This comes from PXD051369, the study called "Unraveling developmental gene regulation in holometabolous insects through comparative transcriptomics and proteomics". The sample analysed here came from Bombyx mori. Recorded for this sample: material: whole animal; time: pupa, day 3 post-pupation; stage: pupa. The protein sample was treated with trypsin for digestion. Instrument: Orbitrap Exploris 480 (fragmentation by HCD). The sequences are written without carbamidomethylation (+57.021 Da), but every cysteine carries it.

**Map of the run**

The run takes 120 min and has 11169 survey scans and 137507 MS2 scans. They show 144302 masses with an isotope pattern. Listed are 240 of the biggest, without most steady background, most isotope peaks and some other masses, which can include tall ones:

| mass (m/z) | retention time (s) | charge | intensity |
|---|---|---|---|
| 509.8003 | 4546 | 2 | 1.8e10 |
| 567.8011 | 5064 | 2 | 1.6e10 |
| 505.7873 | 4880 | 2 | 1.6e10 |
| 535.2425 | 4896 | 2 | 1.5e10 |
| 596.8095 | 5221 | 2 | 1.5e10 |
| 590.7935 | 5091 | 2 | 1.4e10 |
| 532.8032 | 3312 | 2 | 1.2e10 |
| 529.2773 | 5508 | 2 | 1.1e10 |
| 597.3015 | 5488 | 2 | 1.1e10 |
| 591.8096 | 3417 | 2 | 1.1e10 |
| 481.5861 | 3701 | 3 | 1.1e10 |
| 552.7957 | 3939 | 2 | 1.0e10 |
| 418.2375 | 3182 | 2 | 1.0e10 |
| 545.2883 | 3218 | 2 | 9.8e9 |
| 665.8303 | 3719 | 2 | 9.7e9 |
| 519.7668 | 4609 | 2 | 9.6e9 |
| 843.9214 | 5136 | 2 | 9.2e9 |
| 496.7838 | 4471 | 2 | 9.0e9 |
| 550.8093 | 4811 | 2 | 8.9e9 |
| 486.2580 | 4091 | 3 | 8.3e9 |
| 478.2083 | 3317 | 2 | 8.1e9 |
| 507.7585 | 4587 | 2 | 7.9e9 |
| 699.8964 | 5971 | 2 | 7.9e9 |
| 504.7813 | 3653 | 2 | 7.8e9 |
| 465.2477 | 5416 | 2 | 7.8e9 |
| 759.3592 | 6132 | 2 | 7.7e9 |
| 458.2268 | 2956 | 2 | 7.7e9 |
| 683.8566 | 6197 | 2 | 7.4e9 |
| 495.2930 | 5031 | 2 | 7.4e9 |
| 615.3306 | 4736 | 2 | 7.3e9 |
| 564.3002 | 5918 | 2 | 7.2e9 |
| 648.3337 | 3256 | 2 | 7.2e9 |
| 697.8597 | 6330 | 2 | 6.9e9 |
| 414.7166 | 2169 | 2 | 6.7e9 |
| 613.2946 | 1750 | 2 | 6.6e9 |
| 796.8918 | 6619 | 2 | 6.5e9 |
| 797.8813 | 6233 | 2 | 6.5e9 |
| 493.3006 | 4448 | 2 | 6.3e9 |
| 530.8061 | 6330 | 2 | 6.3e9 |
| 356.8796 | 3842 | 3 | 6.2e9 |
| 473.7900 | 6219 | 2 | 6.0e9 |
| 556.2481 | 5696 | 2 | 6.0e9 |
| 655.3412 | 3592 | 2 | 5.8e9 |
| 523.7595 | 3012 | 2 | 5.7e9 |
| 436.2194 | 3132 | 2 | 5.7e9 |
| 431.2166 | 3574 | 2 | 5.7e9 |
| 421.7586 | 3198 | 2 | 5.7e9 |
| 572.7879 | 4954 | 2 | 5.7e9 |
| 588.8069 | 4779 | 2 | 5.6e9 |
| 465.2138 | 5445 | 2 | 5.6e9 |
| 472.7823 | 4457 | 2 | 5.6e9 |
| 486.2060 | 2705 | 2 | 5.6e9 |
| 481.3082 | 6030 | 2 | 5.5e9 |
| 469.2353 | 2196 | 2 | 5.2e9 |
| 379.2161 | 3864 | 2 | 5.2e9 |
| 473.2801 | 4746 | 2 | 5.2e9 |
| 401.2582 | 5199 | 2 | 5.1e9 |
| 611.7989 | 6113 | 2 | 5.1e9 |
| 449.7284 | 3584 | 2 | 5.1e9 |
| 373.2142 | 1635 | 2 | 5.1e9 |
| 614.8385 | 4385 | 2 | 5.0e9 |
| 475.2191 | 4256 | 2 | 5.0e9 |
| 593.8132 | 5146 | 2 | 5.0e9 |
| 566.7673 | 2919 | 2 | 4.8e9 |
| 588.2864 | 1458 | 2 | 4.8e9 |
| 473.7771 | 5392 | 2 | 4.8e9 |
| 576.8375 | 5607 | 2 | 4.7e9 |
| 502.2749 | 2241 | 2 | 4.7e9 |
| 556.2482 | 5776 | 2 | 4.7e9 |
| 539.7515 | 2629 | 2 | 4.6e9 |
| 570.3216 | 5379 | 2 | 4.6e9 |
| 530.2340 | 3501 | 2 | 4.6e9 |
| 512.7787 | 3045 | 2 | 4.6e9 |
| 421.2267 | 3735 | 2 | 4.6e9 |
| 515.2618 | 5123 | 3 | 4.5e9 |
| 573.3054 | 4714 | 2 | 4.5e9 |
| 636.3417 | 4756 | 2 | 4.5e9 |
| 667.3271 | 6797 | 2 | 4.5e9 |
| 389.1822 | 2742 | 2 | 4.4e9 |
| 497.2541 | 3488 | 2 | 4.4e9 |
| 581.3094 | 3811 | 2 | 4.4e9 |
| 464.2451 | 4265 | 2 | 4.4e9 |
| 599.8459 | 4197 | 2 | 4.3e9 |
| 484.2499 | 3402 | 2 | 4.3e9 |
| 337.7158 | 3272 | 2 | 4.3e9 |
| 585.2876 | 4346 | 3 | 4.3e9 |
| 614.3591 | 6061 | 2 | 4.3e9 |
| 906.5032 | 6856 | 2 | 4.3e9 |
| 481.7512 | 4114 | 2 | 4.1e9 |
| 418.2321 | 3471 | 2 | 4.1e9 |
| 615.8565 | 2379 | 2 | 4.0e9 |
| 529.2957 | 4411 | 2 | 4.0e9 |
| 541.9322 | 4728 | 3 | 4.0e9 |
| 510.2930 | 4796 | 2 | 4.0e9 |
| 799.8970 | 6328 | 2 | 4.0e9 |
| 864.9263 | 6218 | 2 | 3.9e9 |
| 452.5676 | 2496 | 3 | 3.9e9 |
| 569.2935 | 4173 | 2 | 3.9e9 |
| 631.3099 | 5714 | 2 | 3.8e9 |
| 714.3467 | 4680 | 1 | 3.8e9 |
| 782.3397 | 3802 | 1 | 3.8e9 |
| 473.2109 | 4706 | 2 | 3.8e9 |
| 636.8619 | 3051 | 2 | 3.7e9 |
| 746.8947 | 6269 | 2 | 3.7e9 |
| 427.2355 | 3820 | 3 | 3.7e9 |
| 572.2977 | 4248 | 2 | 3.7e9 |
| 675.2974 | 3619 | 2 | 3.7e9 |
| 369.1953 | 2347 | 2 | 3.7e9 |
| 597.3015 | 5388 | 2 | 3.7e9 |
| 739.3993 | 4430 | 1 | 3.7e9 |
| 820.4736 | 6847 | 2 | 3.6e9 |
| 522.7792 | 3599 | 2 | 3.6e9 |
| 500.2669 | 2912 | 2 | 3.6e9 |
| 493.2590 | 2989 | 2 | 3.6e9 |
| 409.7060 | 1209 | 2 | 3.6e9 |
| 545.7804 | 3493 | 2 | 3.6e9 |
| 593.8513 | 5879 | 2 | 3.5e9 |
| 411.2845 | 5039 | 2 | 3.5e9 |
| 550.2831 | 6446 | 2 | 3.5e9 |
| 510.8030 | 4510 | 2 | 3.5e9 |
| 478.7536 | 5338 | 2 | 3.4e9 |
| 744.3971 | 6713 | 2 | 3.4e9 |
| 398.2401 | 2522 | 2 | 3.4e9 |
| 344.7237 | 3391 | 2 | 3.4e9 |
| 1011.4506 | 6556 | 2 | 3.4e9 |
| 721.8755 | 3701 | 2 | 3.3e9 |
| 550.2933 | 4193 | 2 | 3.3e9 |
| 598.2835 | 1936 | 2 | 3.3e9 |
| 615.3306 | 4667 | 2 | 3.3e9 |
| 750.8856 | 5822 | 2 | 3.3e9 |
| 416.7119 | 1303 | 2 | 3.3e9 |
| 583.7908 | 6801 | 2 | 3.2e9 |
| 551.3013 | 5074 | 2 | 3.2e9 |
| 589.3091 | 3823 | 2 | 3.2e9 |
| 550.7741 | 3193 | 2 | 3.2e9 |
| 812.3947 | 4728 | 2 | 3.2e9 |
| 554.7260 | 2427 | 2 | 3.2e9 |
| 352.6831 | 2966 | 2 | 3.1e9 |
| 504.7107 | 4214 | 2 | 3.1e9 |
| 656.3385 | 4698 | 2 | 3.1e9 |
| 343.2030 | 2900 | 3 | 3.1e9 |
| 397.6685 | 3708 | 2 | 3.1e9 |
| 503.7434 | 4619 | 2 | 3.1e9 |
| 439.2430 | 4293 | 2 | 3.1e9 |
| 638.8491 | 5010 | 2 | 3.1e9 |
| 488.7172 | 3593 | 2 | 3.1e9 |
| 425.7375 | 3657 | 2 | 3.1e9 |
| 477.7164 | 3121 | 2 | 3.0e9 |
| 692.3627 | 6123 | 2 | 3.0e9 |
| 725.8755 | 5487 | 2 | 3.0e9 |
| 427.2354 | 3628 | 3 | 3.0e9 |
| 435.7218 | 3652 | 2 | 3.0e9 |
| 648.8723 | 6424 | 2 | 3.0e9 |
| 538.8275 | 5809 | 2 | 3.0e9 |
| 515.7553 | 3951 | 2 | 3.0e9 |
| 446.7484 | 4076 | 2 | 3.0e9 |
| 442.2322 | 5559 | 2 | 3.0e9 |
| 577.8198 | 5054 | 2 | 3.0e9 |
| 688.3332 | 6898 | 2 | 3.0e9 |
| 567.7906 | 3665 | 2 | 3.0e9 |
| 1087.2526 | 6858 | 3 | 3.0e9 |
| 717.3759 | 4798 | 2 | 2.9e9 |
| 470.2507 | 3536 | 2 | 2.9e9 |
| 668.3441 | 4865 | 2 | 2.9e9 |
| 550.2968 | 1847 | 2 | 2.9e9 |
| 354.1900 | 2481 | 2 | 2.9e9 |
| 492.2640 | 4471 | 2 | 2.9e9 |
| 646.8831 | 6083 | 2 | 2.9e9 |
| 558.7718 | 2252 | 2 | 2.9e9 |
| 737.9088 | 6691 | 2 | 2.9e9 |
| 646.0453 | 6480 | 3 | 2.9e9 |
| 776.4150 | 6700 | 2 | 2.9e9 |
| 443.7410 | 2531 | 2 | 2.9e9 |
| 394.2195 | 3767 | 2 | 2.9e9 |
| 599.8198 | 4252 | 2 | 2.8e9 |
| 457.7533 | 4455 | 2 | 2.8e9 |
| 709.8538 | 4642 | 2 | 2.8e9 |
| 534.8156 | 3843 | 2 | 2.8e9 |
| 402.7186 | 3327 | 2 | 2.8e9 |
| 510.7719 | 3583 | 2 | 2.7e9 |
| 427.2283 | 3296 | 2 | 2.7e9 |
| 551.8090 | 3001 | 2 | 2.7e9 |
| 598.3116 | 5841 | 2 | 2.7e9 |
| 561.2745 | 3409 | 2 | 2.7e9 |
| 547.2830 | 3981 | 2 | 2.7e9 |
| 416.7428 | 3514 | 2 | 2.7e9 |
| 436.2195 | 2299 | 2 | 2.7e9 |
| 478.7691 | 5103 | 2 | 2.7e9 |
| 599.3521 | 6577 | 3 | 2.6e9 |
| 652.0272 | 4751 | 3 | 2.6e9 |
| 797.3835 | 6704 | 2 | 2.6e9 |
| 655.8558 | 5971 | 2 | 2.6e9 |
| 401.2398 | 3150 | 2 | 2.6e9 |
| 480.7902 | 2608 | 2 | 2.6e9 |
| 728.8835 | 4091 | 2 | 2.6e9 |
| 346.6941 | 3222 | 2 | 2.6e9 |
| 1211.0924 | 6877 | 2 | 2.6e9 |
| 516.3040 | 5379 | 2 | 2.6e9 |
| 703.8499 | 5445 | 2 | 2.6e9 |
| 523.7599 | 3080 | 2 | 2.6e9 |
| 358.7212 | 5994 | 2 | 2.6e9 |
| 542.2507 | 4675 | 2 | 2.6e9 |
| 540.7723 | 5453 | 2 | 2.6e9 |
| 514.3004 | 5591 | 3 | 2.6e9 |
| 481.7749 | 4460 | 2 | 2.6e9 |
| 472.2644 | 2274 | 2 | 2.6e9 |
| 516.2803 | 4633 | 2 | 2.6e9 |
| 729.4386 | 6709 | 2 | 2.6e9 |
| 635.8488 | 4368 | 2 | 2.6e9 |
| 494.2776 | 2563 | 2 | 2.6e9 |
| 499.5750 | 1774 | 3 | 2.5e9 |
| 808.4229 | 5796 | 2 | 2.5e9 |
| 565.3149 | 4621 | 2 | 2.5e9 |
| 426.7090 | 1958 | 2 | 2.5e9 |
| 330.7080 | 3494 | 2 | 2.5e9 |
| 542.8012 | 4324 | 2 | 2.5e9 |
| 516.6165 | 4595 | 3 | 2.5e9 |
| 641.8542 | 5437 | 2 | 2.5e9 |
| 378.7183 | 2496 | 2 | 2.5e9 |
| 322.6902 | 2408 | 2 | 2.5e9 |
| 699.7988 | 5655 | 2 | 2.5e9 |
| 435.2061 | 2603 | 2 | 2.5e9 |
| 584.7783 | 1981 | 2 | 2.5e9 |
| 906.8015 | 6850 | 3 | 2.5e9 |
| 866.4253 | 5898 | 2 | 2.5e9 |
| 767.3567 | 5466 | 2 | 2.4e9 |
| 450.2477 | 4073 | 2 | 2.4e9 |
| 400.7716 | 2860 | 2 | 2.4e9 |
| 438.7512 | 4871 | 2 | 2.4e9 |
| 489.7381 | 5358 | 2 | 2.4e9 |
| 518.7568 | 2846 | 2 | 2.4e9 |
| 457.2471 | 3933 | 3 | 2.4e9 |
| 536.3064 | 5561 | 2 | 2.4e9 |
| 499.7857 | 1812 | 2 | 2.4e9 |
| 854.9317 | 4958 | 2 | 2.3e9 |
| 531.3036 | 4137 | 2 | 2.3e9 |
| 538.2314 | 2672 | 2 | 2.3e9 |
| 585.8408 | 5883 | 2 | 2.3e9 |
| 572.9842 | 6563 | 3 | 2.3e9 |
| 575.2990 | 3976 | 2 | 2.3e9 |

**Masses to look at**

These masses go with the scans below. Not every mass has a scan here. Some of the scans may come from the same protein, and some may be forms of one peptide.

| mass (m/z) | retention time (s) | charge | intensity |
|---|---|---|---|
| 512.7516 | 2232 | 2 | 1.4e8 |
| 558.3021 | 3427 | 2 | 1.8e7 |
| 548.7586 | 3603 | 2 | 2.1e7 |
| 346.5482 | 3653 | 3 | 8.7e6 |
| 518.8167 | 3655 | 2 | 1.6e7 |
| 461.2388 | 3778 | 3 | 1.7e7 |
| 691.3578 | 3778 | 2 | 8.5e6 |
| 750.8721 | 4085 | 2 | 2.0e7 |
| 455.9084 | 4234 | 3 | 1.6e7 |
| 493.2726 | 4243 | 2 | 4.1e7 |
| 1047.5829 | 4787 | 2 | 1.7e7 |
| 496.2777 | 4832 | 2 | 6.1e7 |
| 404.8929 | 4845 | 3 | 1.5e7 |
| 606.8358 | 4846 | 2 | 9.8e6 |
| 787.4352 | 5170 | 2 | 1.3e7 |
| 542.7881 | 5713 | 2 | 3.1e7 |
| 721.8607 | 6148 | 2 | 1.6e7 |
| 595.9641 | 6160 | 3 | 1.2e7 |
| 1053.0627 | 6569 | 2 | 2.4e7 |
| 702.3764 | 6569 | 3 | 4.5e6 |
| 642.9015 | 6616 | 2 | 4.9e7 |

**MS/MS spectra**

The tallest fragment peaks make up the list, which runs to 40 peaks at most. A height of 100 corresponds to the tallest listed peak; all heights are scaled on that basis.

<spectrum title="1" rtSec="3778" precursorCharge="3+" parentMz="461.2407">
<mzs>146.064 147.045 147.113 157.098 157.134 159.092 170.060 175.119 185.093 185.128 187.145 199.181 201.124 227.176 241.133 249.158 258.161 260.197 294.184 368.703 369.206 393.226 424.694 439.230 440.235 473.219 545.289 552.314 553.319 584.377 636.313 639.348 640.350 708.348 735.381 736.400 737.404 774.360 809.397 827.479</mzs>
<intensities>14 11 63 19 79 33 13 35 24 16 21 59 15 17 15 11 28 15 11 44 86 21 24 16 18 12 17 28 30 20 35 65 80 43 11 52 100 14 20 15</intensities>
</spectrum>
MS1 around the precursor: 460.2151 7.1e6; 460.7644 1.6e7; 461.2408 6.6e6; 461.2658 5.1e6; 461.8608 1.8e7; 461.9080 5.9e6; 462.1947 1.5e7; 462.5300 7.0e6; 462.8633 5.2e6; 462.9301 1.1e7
Match: M[+15.9949]GNVHGWGGPLLK
ID confidence: fairly high
From: Alpha-N-acetylglucosaminidase (A0A8R2HRE7)
What each peak is: 147.113 y1, 159.092 imm(W), 187.145 y3++, 584.377 y6, 260.197 y2, 827.479 y8

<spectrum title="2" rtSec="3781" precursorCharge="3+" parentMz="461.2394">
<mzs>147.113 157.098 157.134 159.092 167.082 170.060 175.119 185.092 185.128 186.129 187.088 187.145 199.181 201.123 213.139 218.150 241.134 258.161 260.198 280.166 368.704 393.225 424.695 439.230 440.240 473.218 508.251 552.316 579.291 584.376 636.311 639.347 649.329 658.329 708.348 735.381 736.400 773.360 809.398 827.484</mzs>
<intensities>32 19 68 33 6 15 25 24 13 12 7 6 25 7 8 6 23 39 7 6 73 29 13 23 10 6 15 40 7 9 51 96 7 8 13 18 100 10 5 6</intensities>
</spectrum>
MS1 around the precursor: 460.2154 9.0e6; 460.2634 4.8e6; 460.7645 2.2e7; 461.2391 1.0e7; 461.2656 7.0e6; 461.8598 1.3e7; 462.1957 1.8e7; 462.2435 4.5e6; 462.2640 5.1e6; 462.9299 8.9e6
Same precursor as scan 1 and at about the same time. Shared peaks include that scan's y1, y2, y3++, y6 and y8.
Match: M[+15.9949]GNVHGWGGPLLK
ID confidence: fairly high
From: Alpha-N-acetylglucosaminidase (A0A8R2HRE7)
What each peak is: 159.092 imm(W), 147.113 y1, 393.225 y11+++, 584.376 y6, 260.198 y2, 827.484 y8, 187.145 y3++

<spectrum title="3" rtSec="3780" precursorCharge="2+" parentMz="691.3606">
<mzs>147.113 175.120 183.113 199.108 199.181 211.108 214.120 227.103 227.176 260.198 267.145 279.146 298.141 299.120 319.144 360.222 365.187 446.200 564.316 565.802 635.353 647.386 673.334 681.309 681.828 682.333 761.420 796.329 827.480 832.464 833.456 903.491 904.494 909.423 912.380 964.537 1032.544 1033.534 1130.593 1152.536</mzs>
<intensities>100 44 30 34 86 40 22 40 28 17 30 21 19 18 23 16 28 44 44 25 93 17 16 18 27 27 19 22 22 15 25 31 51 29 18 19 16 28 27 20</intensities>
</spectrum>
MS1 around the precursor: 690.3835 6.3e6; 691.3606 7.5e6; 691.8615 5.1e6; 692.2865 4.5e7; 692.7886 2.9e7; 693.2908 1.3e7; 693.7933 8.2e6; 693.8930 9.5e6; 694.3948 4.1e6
Same neutral mass as scan 1, at another charge and at about the same time. Shared peaks include that scan's y1, y2 and y8.
Match: M[+15.9949]GNVHGWGGPLLK
ID confidence: fairly high
From: Alpha-N-acetylglucosaminidase (A0A8R2HRE7)
What each peak is: 147.113 y1, 827.480 y8, 964.537 y9, 912.380 b9, 260.198 y2

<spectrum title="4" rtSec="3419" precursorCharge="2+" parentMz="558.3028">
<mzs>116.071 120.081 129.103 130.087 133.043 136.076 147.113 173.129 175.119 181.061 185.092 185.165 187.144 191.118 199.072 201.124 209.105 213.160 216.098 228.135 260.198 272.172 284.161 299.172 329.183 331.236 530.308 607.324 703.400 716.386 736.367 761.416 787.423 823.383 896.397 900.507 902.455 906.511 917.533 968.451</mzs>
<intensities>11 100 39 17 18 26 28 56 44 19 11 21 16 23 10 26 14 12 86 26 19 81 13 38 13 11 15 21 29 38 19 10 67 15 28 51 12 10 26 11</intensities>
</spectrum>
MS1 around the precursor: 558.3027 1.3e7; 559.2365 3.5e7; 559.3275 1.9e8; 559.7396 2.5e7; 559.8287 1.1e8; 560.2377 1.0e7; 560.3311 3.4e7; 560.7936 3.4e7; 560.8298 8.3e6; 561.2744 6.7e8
Match: SQIAWQVQR
ID confidence: fairly high
From: Alpha-N-acetylglucosaminidase (A0A8R2HRE7)
What each peak is: 216.098 b2, 787.423 y6, 900.507 y7, 175.119 y1, 716.386 y5, 530.308 y4, 329.183 b3, 199.072 b2-NH3

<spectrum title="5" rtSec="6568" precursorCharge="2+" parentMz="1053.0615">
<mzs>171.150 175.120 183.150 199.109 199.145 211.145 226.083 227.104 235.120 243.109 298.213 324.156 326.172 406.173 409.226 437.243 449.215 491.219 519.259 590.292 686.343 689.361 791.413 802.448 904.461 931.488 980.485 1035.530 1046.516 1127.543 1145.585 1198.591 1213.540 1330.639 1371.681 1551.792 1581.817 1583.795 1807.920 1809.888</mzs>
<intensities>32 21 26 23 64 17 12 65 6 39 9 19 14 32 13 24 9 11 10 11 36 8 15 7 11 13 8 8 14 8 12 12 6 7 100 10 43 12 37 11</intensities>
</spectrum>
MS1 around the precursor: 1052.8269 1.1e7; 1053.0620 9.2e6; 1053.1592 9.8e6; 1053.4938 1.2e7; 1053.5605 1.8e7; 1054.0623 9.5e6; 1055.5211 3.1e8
Match: VVVPEPLPEVDELVVSNDR
ID confidence: high
From: Alpha-N-acetylglucosaminidase (A0A8R2HRE7)
What each peak is: 1371.681 y12, 227.104 int(PE), 199.145 b2, 1581.817 y14, 1807.920 y16, 686.343 y12++, 171.150 a2, 183.150 int(PL-CO), 437.243 int(PEPL), 199.109 int(PE-CO), 175.120 y1, 324.156 int(PEP), 211.145 int(PL), 791.413 y14++, 1046.516 y9, 326.172 int(VPE), 931.488 y8, 1145.585 y10, 904.461 y16++, 590.292 y5, 491.219 y4, 298.213 b3, 689.361 y6, 802.448 y7

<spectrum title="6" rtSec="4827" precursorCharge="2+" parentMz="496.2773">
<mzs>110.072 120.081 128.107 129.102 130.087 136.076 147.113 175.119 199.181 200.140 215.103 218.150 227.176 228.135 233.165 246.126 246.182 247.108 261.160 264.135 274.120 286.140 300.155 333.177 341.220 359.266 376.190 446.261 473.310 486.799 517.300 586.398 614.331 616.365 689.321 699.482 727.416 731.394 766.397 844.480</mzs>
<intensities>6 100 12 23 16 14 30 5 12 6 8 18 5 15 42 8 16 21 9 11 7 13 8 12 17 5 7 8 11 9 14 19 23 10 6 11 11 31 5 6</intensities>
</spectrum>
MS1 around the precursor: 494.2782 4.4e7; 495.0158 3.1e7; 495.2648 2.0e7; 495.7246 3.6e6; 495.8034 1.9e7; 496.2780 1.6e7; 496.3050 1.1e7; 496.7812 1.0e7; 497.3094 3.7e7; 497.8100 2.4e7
Match: FLDVALDAK
ID confidence: high
From: Alpha-N-acetylglucosaminidase (A0A8R2HRE7)
What each peak is: 120.081 imm(F), 233.165 a2, 731.394 y7, 147.113 y1, 129.102 y1-H2O, 218.150 y2, 130.087 y1-NH3, 517.300 y5, 286.140 int(DVA), 333.177 y3, 616.365 y6, 261.160 b2, 446.261 y4, 215.103 int(DV), 300.155 int(ALD), 376.190 b3, 844.480 y8, 200.140 y2-H2O

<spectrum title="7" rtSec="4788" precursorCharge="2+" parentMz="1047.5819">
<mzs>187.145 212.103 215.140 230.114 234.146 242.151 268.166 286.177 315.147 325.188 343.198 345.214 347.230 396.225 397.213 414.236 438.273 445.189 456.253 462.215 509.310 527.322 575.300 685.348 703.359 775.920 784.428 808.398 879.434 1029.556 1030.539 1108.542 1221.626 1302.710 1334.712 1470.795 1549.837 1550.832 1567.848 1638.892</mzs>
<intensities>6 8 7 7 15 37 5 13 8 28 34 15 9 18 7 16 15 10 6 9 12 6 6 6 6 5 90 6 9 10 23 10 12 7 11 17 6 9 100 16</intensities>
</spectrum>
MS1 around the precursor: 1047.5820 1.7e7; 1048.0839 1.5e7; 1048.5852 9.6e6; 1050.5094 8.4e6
Match: LQTIAPPATQQNAATQIISK
ID confidence: fairly high
From: Alpha-N-acetylglucosaminidase (A0A8R2HRE7)
What each peak is: 1567.848 y15, 784.428 y15++, 242.151 b2, 343.198 b3, 325.188 b3-H2O, 1470.795 y14, 414.236 int(QTIA), 1638.892 y16, 234.146 y2, 438.273 b4-H2O, 286.177 int(TIA), 509.310 b5-H2O, 1334.712 b13, 347.230 y3, 1550.832 y15-NH3, 212.103 int(QT-H2O), 215.140 int(TI), 230.114 int(QT), 1302.710 y12, 527.322 b5, 187.145 int(TI-CO), 1549.837 y15-H2O, 268.166 int(TIA-H2O), 775.920 y15-NH3++

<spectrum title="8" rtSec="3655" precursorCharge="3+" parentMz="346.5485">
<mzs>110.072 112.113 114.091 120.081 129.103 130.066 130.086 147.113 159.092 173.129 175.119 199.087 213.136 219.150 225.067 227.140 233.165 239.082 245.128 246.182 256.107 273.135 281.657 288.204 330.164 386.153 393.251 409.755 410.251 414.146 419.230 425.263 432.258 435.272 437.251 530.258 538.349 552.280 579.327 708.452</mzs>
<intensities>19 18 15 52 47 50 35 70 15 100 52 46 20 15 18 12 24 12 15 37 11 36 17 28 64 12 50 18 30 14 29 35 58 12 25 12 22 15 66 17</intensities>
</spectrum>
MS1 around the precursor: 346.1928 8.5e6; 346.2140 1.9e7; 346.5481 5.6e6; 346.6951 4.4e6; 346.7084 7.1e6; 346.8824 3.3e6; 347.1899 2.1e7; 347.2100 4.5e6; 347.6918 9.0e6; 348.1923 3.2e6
Match: TVQGLLHIR picked at isotope +1
ID confidence: high
From: Alpha-N-acetylglucosaminidase (A0A8R2HRE7)
What each peak is: 173.129 a2, 175.119 y1, 425.263 y3, 410.251 y7-NH3++, 288.204 y2, 538.349 y4, 213.136 y3++, 110.072 imm(H), 708.452 y6

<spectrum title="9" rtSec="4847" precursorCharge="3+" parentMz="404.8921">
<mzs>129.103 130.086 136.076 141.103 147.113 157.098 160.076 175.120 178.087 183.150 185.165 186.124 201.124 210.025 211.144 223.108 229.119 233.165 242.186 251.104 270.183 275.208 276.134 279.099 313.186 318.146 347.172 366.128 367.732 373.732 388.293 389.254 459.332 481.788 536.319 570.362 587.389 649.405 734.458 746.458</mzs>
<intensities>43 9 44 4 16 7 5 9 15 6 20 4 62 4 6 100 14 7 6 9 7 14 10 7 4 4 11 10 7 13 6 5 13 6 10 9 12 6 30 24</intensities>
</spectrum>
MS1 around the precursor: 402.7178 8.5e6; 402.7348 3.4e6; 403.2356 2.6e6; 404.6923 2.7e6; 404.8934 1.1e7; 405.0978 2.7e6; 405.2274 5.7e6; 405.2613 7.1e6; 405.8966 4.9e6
Match: SYDLFQALKK
ID confidence: high
From: Alpha-N-acetylglucosaminidase (A0A8R2HRE7)
What each peak is: 223.108 a2, 201.124 int(DL-CO), 136.076 imm(Y), 129.103 y1-H2O, 734.458 y6, 147.113 y1, 275.208 y2, 229.119 int(DL), 459.332 y4, 587.389 y5, 347.172 int(FQA), 366.128 b3, 276.134 int(FQ), 130.086 y1-NH3, 251.104 b2, 570.362 y5-NH3, 367.732 y6++, 279.099 int(YD), 388.293 y3, 242.186 int(LK), 481.788 y8++, 313.186 int(QAL)

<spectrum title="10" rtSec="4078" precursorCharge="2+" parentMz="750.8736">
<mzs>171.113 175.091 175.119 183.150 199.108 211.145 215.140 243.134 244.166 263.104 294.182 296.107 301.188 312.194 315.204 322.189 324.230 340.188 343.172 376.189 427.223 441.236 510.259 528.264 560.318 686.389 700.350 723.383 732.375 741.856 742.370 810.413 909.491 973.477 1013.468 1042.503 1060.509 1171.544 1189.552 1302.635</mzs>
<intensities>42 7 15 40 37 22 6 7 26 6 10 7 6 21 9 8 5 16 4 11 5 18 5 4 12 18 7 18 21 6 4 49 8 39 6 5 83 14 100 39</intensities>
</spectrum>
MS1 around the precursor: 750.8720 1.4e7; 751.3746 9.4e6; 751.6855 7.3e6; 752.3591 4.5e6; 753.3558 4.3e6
Match: TPIESYSYSLNAR
ID confidence: high
From: Alpha-N-acetylglucosaminidase (A0A8R2HRE7)
What each peak is: 1189.552 y10, 1060.509 y9, 810.413 y7, 171.113 a2, 183.150 int(PI-CO), 973.477 y8, 1302.635 y11, 199.108 b2, 211.145 int(PI), 312.194 b3, 441.236 b4, 723.383 y6, 340.188 int(PIE), 175.119 y1, 1171.544 y10-H2O, 560.318 y5, 294.182 b3-H2O, 243.134 int(IE), 700.350 y12++, 215.140 int(IE-CO), 1042.503 y9-H2O, 427.223 int(PIES), 510.259 b5-H2O, 528.264 b5, 343.172 y3-NH3

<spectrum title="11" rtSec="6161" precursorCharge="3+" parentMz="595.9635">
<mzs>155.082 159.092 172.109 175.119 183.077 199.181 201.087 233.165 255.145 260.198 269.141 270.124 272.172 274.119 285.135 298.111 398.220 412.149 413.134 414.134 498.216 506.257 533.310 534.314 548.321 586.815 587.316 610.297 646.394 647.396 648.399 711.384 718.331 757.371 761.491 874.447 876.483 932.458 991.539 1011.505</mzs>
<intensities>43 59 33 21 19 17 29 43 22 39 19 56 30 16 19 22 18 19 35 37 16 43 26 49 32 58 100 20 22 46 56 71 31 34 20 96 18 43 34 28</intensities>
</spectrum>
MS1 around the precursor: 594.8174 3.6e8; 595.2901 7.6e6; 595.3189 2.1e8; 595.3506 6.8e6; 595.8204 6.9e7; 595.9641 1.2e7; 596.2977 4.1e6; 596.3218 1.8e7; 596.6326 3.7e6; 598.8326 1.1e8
Match: QWAELFHYYYIPR
ID confidence: high
From: Alpha-N-acetylglucosaminidase (A0A8R2HRE7)
What each peak is: 874.447 y6, 711.384 y5, 159.092 imm(W), 506.257 y7++, 757.371 b6-H2O, 548.321 y4, 272.172 y2, 1011.505 y7, 255.145 y2-NH3, 175.119 y1, 610.297 b5-H2O, 398.220 int(LFH)

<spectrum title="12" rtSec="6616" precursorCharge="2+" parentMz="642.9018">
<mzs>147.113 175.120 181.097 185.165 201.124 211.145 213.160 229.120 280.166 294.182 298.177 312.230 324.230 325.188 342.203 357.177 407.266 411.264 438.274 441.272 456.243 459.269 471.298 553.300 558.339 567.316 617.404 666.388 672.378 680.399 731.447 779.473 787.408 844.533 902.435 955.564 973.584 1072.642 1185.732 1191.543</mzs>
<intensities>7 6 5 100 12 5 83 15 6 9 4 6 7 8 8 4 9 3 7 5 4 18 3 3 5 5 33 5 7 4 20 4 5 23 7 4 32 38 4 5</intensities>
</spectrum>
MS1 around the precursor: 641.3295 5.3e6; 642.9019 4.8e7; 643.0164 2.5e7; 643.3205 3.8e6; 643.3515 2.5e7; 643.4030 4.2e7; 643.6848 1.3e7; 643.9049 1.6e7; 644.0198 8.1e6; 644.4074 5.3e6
Match: VLVEINPLLFK
ID confidence: high
From: Alpha-N-acetylglucosaminidase (A0A8R2HRE7)
What each peak is: 185.165 a2, 213.160 b2, 1072.642 y9, 617.404 y5, 973.584 y8, 844.533 y7, 731.447 y6, 229.120 int(VE), 201.124 int(VE-CO), 294.182 y2, 407.266 y3, 342.203 int(LVE), 325.188 int(INP), 438.274 int(INPL), 324.230 int(PLL), 147.113 y1, 312.230 b3, 211.145 int(PL), 441.272 b4, 955.564 y8-H2O, 1185.732 y10, 357.177 int(EIN), 471.298 int(PLLF)
Likely also present: VLLPTVLSMADDNVANVR, 3+, precursor 643.02. Ions: 175.120 y1, 459.269 y4, 558.339 y5, 672.378 y6, 787.408 y7, 902.435 y8, 1191.543 y11

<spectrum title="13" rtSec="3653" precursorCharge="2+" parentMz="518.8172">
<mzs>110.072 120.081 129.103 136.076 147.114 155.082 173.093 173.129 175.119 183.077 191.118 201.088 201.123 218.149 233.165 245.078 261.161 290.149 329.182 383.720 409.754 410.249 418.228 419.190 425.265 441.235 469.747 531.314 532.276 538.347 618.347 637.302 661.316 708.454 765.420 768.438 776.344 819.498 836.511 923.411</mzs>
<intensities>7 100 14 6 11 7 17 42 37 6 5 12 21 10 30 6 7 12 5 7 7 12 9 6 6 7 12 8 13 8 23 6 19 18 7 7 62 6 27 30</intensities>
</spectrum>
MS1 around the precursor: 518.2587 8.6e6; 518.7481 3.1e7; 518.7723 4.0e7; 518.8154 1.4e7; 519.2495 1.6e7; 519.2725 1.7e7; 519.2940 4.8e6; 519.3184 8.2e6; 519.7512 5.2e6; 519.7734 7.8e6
Match: TVQGLLHIR
ID confidence: high
From: Alpha-N-acetylglucosaminidase (A0A8R2HRE7)
What each peak is: 173.129 a2, 175.119 y1, 836.511 y7, 201.123 b2, 708.454 y6, 410.249 y7-NH3++, 538.347 y4, 110.072 imm(H), 261.161 y4-NH3++, 425.265 y3, 329.182 b3
Likely also present: EAAFSLAEAK, 2+, precursor 518.77. Ions: 147.114 y1, 201.088 b2, 218.149 y2, 418.228 y4, 419.190 b4, 531.314 y5, 618.347 y6, 765.420 y7

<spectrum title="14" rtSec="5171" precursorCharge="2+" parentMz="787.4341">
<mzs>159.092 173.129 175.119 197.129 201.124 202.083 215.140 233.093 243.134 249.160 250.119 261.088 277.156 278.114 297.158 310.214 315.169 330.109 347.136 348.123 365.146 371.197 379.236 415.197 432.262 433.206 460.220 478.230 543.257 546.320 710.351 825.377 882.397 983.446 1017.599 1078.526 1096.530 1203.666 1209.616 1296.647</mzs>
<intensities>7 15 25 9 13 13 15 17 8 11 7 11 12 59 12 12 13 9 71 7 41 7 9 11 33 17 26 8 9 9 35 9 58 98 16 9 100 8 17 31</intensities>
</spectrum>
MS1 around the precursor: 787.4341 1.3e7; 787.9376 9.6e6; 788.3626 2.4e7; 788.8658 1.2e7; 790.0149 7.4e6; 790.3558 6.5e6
Match: IEQWSTALVVQTAK
ID confidence: fairly high
From: Alpha-N-acetylglucosaminidase (A0A8R2HRE7)
What each peak is: 1017.599 y10, 215.140 a2, 201.124 y2-NH3, 546.320 y5, 243.134 b2, 1203.666 y11, 371.197 b3, 159.092 imm(W)

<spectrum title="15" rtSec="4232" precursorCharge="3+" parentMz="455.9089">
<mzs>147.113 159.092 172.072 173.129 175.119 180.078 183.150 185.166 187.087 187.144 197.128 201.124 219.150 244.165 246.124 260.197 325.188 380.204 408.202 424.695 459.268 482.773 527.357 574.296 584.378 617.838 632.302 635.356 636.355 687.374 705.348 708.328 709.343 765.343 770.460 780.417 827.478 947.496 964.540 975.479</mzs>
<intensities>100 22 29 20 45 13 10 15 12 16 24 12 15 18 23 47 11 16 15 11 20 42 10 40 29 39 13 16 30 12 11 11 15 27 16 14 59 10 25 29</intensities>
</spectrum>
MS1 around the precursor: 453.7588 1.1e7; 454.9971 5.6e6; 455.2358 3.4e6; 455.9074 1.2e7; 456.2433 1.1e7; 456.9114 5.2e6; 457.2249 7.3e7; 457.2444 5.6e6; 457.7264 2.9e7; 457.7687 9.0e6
Against scan 2, the neutral mass is about 15.99 Da lighter. Recurring here: scan 2's y1, y2, y3++, y6 and y8.
Match: MGNVHGWGGPLLK
ID confidence: high
From: Alpha-N-acetylglucosaminidase (A0A8R2HRE7)
What each peak is: 147.113 y1, 827.478 y8, 260.197 y2, 482.773 y9++, 617.838 y12++, 172.072 int(GN), 584.378 y6, 964.540 y9, 159.092 imm(W), 770.460 y7, 187.144 y3++, 408.202 int(GNVH), 325.188 int(GGPL), 527.357 y5

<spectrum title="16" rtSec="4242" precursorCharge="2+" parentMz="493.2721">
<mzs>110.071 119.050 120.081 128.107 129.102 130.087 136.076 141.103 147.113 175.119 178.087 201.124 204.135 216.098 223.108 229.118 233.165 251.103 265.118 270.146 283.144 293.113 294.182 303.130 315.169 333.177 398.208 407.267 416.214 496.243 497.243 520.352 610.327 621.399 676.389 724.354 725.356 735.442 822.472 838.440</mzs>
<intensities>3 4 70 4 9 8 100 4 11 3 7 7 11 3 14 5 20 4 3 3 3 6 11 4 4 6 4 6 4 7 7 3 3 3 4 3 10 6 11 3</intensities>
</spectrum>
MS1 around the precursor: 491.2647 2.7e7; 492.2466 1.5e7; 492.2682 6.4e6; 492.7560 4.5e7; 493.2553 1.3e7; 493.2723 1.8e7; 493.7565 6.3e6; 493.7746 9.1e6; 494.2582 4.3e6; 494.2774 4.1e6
Match: YSNTLLFK
ID confidence: high
From: Alpha-N-acetylglucosaminidase (A0A8R2HRE7)
What each peak is: 136.076 imm(Y), 120.081 imm(F), 223.108 a2, 147.113 y1, 294.182 y2, 822.472 y7, 129.102 y1-H2O, 130.087 y1-NH3, 735.442 y6, 407.267 y3, 416.214 int(SNTL), 251.103 b2, 303.130 int(SNT), 520.352 y4, 216.098 int(NT), 621.399 y5

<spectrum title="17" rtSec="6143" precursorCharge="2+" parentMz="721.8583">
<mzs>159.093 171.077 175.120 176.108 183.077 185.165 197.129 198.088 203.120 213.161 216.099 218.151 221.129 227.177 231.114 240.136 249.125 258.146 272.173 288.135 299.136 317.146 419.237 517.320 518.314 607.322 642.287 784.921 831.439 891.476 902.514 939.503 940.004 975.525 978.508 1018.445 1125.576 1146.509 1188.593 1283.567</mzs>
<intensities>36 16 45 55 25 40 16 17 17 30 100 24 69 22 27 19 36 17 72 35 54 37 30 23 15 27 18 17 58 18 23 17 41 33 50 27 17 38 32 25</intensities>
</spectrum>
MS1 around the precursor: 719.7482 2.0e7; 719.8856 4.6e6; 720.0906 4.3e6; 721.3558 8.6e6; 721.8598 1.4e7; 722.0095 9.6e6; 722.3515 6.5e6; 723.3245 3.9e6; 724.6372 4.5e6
Match: TNTFFGAADWIAK picked at isotope +1
ID confidence: high
From: Alpha-N-acetylglucosaminidase (A0A8R2HRE7)
What each peak is: 216.099 b2, 831.439 y8, 299.136 b3-H2O, 978.508 y9, 317.146 b3, 159.093 imm(W), 218.151 y2, 517.320 y4, 1125.576 y10, 198.088 b2-H2O

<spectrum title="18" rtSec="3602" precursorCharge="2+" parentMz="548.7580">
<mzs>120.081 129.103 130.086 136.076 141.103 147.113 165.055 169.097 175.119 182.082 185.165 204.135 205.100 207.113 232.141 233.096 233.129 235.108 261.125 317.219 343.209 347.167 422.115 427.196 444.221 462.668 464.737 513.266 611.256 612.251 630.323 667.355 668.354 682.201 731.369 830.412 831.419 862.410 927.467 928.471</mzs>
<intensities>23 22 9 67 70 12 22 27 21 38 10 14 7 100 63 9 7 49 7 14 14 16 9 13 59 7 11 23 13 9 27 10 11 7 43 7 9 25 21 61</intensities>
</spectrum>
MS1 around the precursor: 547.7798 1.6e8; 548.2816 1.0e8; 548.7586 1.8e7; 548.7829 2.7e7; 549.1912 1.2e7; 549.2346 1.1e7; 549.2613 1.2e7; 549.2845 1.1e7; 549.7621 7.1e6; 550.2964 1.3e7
Match: SFMTSVPN[+0.9840]GR
ID confidence: high
From: Alpha-N-acetylglucosaminidase (A0A8R2HRE7)
What each peak is: 207.113 a2, 232.141 y2, 444.221 y4, 235.108 b2, 731.369 y7, 630.323 y6, 862.410 y8, 120.081 imm(F), 175.119 y1, 347.167 y3, 427.196 y4-NH3, 233.096 int(MT), 205.100 int(MT-CO)

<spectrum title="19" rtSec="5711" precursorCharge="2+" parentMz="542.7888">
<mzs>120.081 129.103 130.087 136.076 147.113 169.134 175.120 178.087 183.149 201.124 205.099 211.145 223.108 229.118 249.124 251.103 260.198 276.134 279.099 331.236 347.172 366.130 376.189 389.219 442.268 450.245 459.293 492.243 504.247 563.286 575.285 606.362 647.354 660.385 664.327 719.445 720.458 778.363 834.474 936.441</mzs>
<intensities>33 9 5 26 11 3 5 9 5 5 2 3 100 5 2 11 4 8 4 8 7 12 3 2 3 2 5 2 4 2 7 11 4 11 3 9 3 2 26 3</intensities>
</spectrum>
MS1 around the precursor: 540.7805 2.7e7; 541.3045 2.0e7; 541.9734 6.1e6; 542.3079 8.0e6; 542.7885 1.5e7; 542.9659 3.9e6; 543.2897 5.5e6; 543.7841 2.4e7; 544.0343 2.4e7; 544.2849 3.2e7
Relative to scan 9, this peptide measures about 128.09 Da lighter. The peaks in common include scan 9's b2, b3 and y1. Moved by the same mass: scan 9's y3 to 260.198 (y2 here), y4 to 331.236 (y3 here), y5 to 459.293 (y4 here), y6 to 606.362 (y5 here).
Match: SYDLFQALK
ID confidence: high
From: Alpha-N-acetylglucosaminidase (A0A8R2HRE7)
What each peak is: 223.108 a2, 120.081 imm(F), 834.474 y7, 136.076 imm(Y), 366.130 b3, 251.103 b2, 147.113 y1, 606.362 y5, 129.103 y1-H2O, 719.445 y6, 276.134 int(FQ), 331.236 y3, 347.172 int(FQA), 130.087 y1-NH3, 229.118 int(DL), 459.293 y4, 201.124 int(DL-CO), 260.198 y2, 279.099 int(YD), 504.247 int(DLFQ), 442.268 y4-NH3, 376.189 int(DLF), 389.219 int(LFQ)

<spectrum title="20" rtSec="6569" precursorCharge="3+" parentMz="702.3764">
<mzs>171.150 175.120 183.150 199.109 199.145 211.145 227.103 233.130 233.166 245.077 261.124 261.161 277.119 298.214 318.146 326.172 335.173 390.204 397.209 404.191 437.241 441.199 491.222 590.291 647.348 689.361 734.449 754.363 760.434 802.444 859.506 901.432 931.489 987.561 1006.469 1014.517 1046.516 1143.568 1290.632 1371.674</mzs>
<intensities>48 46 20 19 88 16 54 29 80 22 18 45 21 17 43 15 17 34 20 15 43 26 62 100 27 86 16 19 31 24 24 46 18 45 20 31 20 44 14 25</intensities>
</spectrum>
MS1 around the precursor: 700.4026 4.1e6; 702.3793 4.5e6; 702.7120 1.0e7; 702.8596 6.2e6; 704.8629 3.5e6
The same neutral mass as scan 5, at another charge and at about the same time. Recurring here: scan 5's y1, y4, y5, y6, y7, y8, y9 and y12.
Match: VVVPEPLPEVDELVVSNDR
ID confidence: high
From: Alpha-N-acetylglucosaminidase (A0A8R2HRE7)
What each peak is: 590.291 y5, 199.145 b2, 689.361 y6, 491.222 y4, 227.103 int(PE), 171.150 a2, 175.120 y1, 437.241 int(PEPL), 441.199 int(PEVD), 1371.674 y12, 802.444 y7, 245.077 int(DE), 1046.516 y9, 183.150 int(PL-CO), 199.109 int(PE-CO), 931.489 y8, 298.214 b3, 211.145 int(PL), 734.449 b7, 326.172 int(VPE), 404.191 y3
Likely also present: IFEIFDEISYK, 2+, precursor 702.36. Ions: 261.161 b2, 390.204 b3, 397.209 y3, 754.363 y6, 901.432 y7, 1014.517 y8, 1143.568 y9, 1290.632 y10

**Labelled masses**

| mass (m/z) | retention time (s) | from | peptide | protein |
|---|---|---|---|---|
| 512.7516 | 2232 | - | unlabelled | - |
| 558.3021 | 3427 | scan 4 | SQIAWQVQR | Alpha-N-acetylglucosaminidase (A0A8R2HRE7) |
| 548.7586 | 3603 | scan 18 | SFMTSVPN[+0.9840]GR | Alpha-N-acetylglucosaminidase (A0A8R2HRE7) |
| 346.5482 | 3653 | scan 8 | TVQGLLHIR picked at isotope +1 | Alpha-N-acetylglucosaminidase (A0A8R2HRE7) |
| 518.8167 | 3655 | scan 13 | TVQGLLHIR | Alpha-N-acetylglucosaminidase (A0A8R2HRE7) |
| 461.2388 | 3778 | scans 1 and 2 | M[+15.9949]GNVHGWGGPLLK | Alpha-N-acetylglucosaminidase (A0A8R2HRE7) |
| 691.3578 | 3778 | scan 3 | M[+15.9949]GNVHGWGGPLLK | Alpha-N-acetylglucosaminidase (A0A8R2HRE7) |
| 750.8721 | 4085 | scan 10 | TPIESYSYSLNAR | Alpha-N-acetylglucosaminidase (A0A8R2HRE7) |
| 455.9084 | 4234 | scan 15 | MGNVHGWGGPLLK | Alpha-N-acetylglucosaminidase (A0A8R2HRE7) |
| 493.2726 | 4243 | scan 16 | YSNTLLFK | Alpha-N-acetylglucosaminidase (A0A8R2HRE7) |
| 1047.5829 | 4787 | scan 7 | LQTIAPPATQQNAATQIISK | Alpha-N-acetylglucosaminidase (A0A8R2HRE7) |
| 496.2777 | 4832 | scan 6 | FLDVALDAK | Alpha-N-acetylglucosaminidase (A0A8R2HRE7) |
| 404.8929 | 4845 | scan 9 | SYDLFQALKK | Alpha-N-acetylglucosaminidase (A0A8R2HRE7) |
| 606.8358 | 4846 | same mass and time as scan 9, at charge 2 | SYDLFQALKK | Alpha-N-acetylglucosaminidase (A0A8R2HRE7) |
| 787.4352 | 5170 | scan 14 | IEQWSTALVVQTAK | Alpha-N-acetylglucosaminidase (A0A8R2HRE7) |
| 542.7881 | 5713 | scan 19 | SYDLFQALK | Alpha-N-acetylglucosaminidase (A0A8R2HRE7) |
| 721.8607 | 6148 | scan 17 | TNTFFGAADWIAK picked at isotope +1 | Alpha-N-acetylglucosaminidase (A0A8R2HRE7) |
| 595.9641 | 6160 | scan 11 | QWAELFHYYYIPR | Alpha-N-acetylglucosaminidase (A0A8R2HRE7) |
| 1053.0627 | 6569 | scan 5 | VVVPEPLPEVDELVVSNDR | Alpha-N-acetylglucosaminidase (A0A8R2HRE7) |
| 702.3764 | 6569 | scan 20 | VVVPEPLPEVDELVVSNDR | Alpha-N-acetylglucosaminidase (A0A8R2HRE7) |
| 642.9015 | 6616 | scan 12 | VLVEINPLLFK | Alpha-N-acetylglucosaminidase (A0A8R2HRE7) |

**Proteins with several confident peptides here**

- Scans 1, 2, 3, 4, 5, 6, 7, 8, 9, 10, 11, 12, 13, 14, 15, 16, 17, 18, 19 and 20: 15 peptides of Alpha-N-acetylglucosaminidase (A0A8R2HRE7). These scans cover residues 29-48, 53-63, 73-81, 102-129, 205-217, 320-333, 369-378, 531-540, 580-587, 606-618, 625-637, 656-668 and 672-680 of its 779 residues.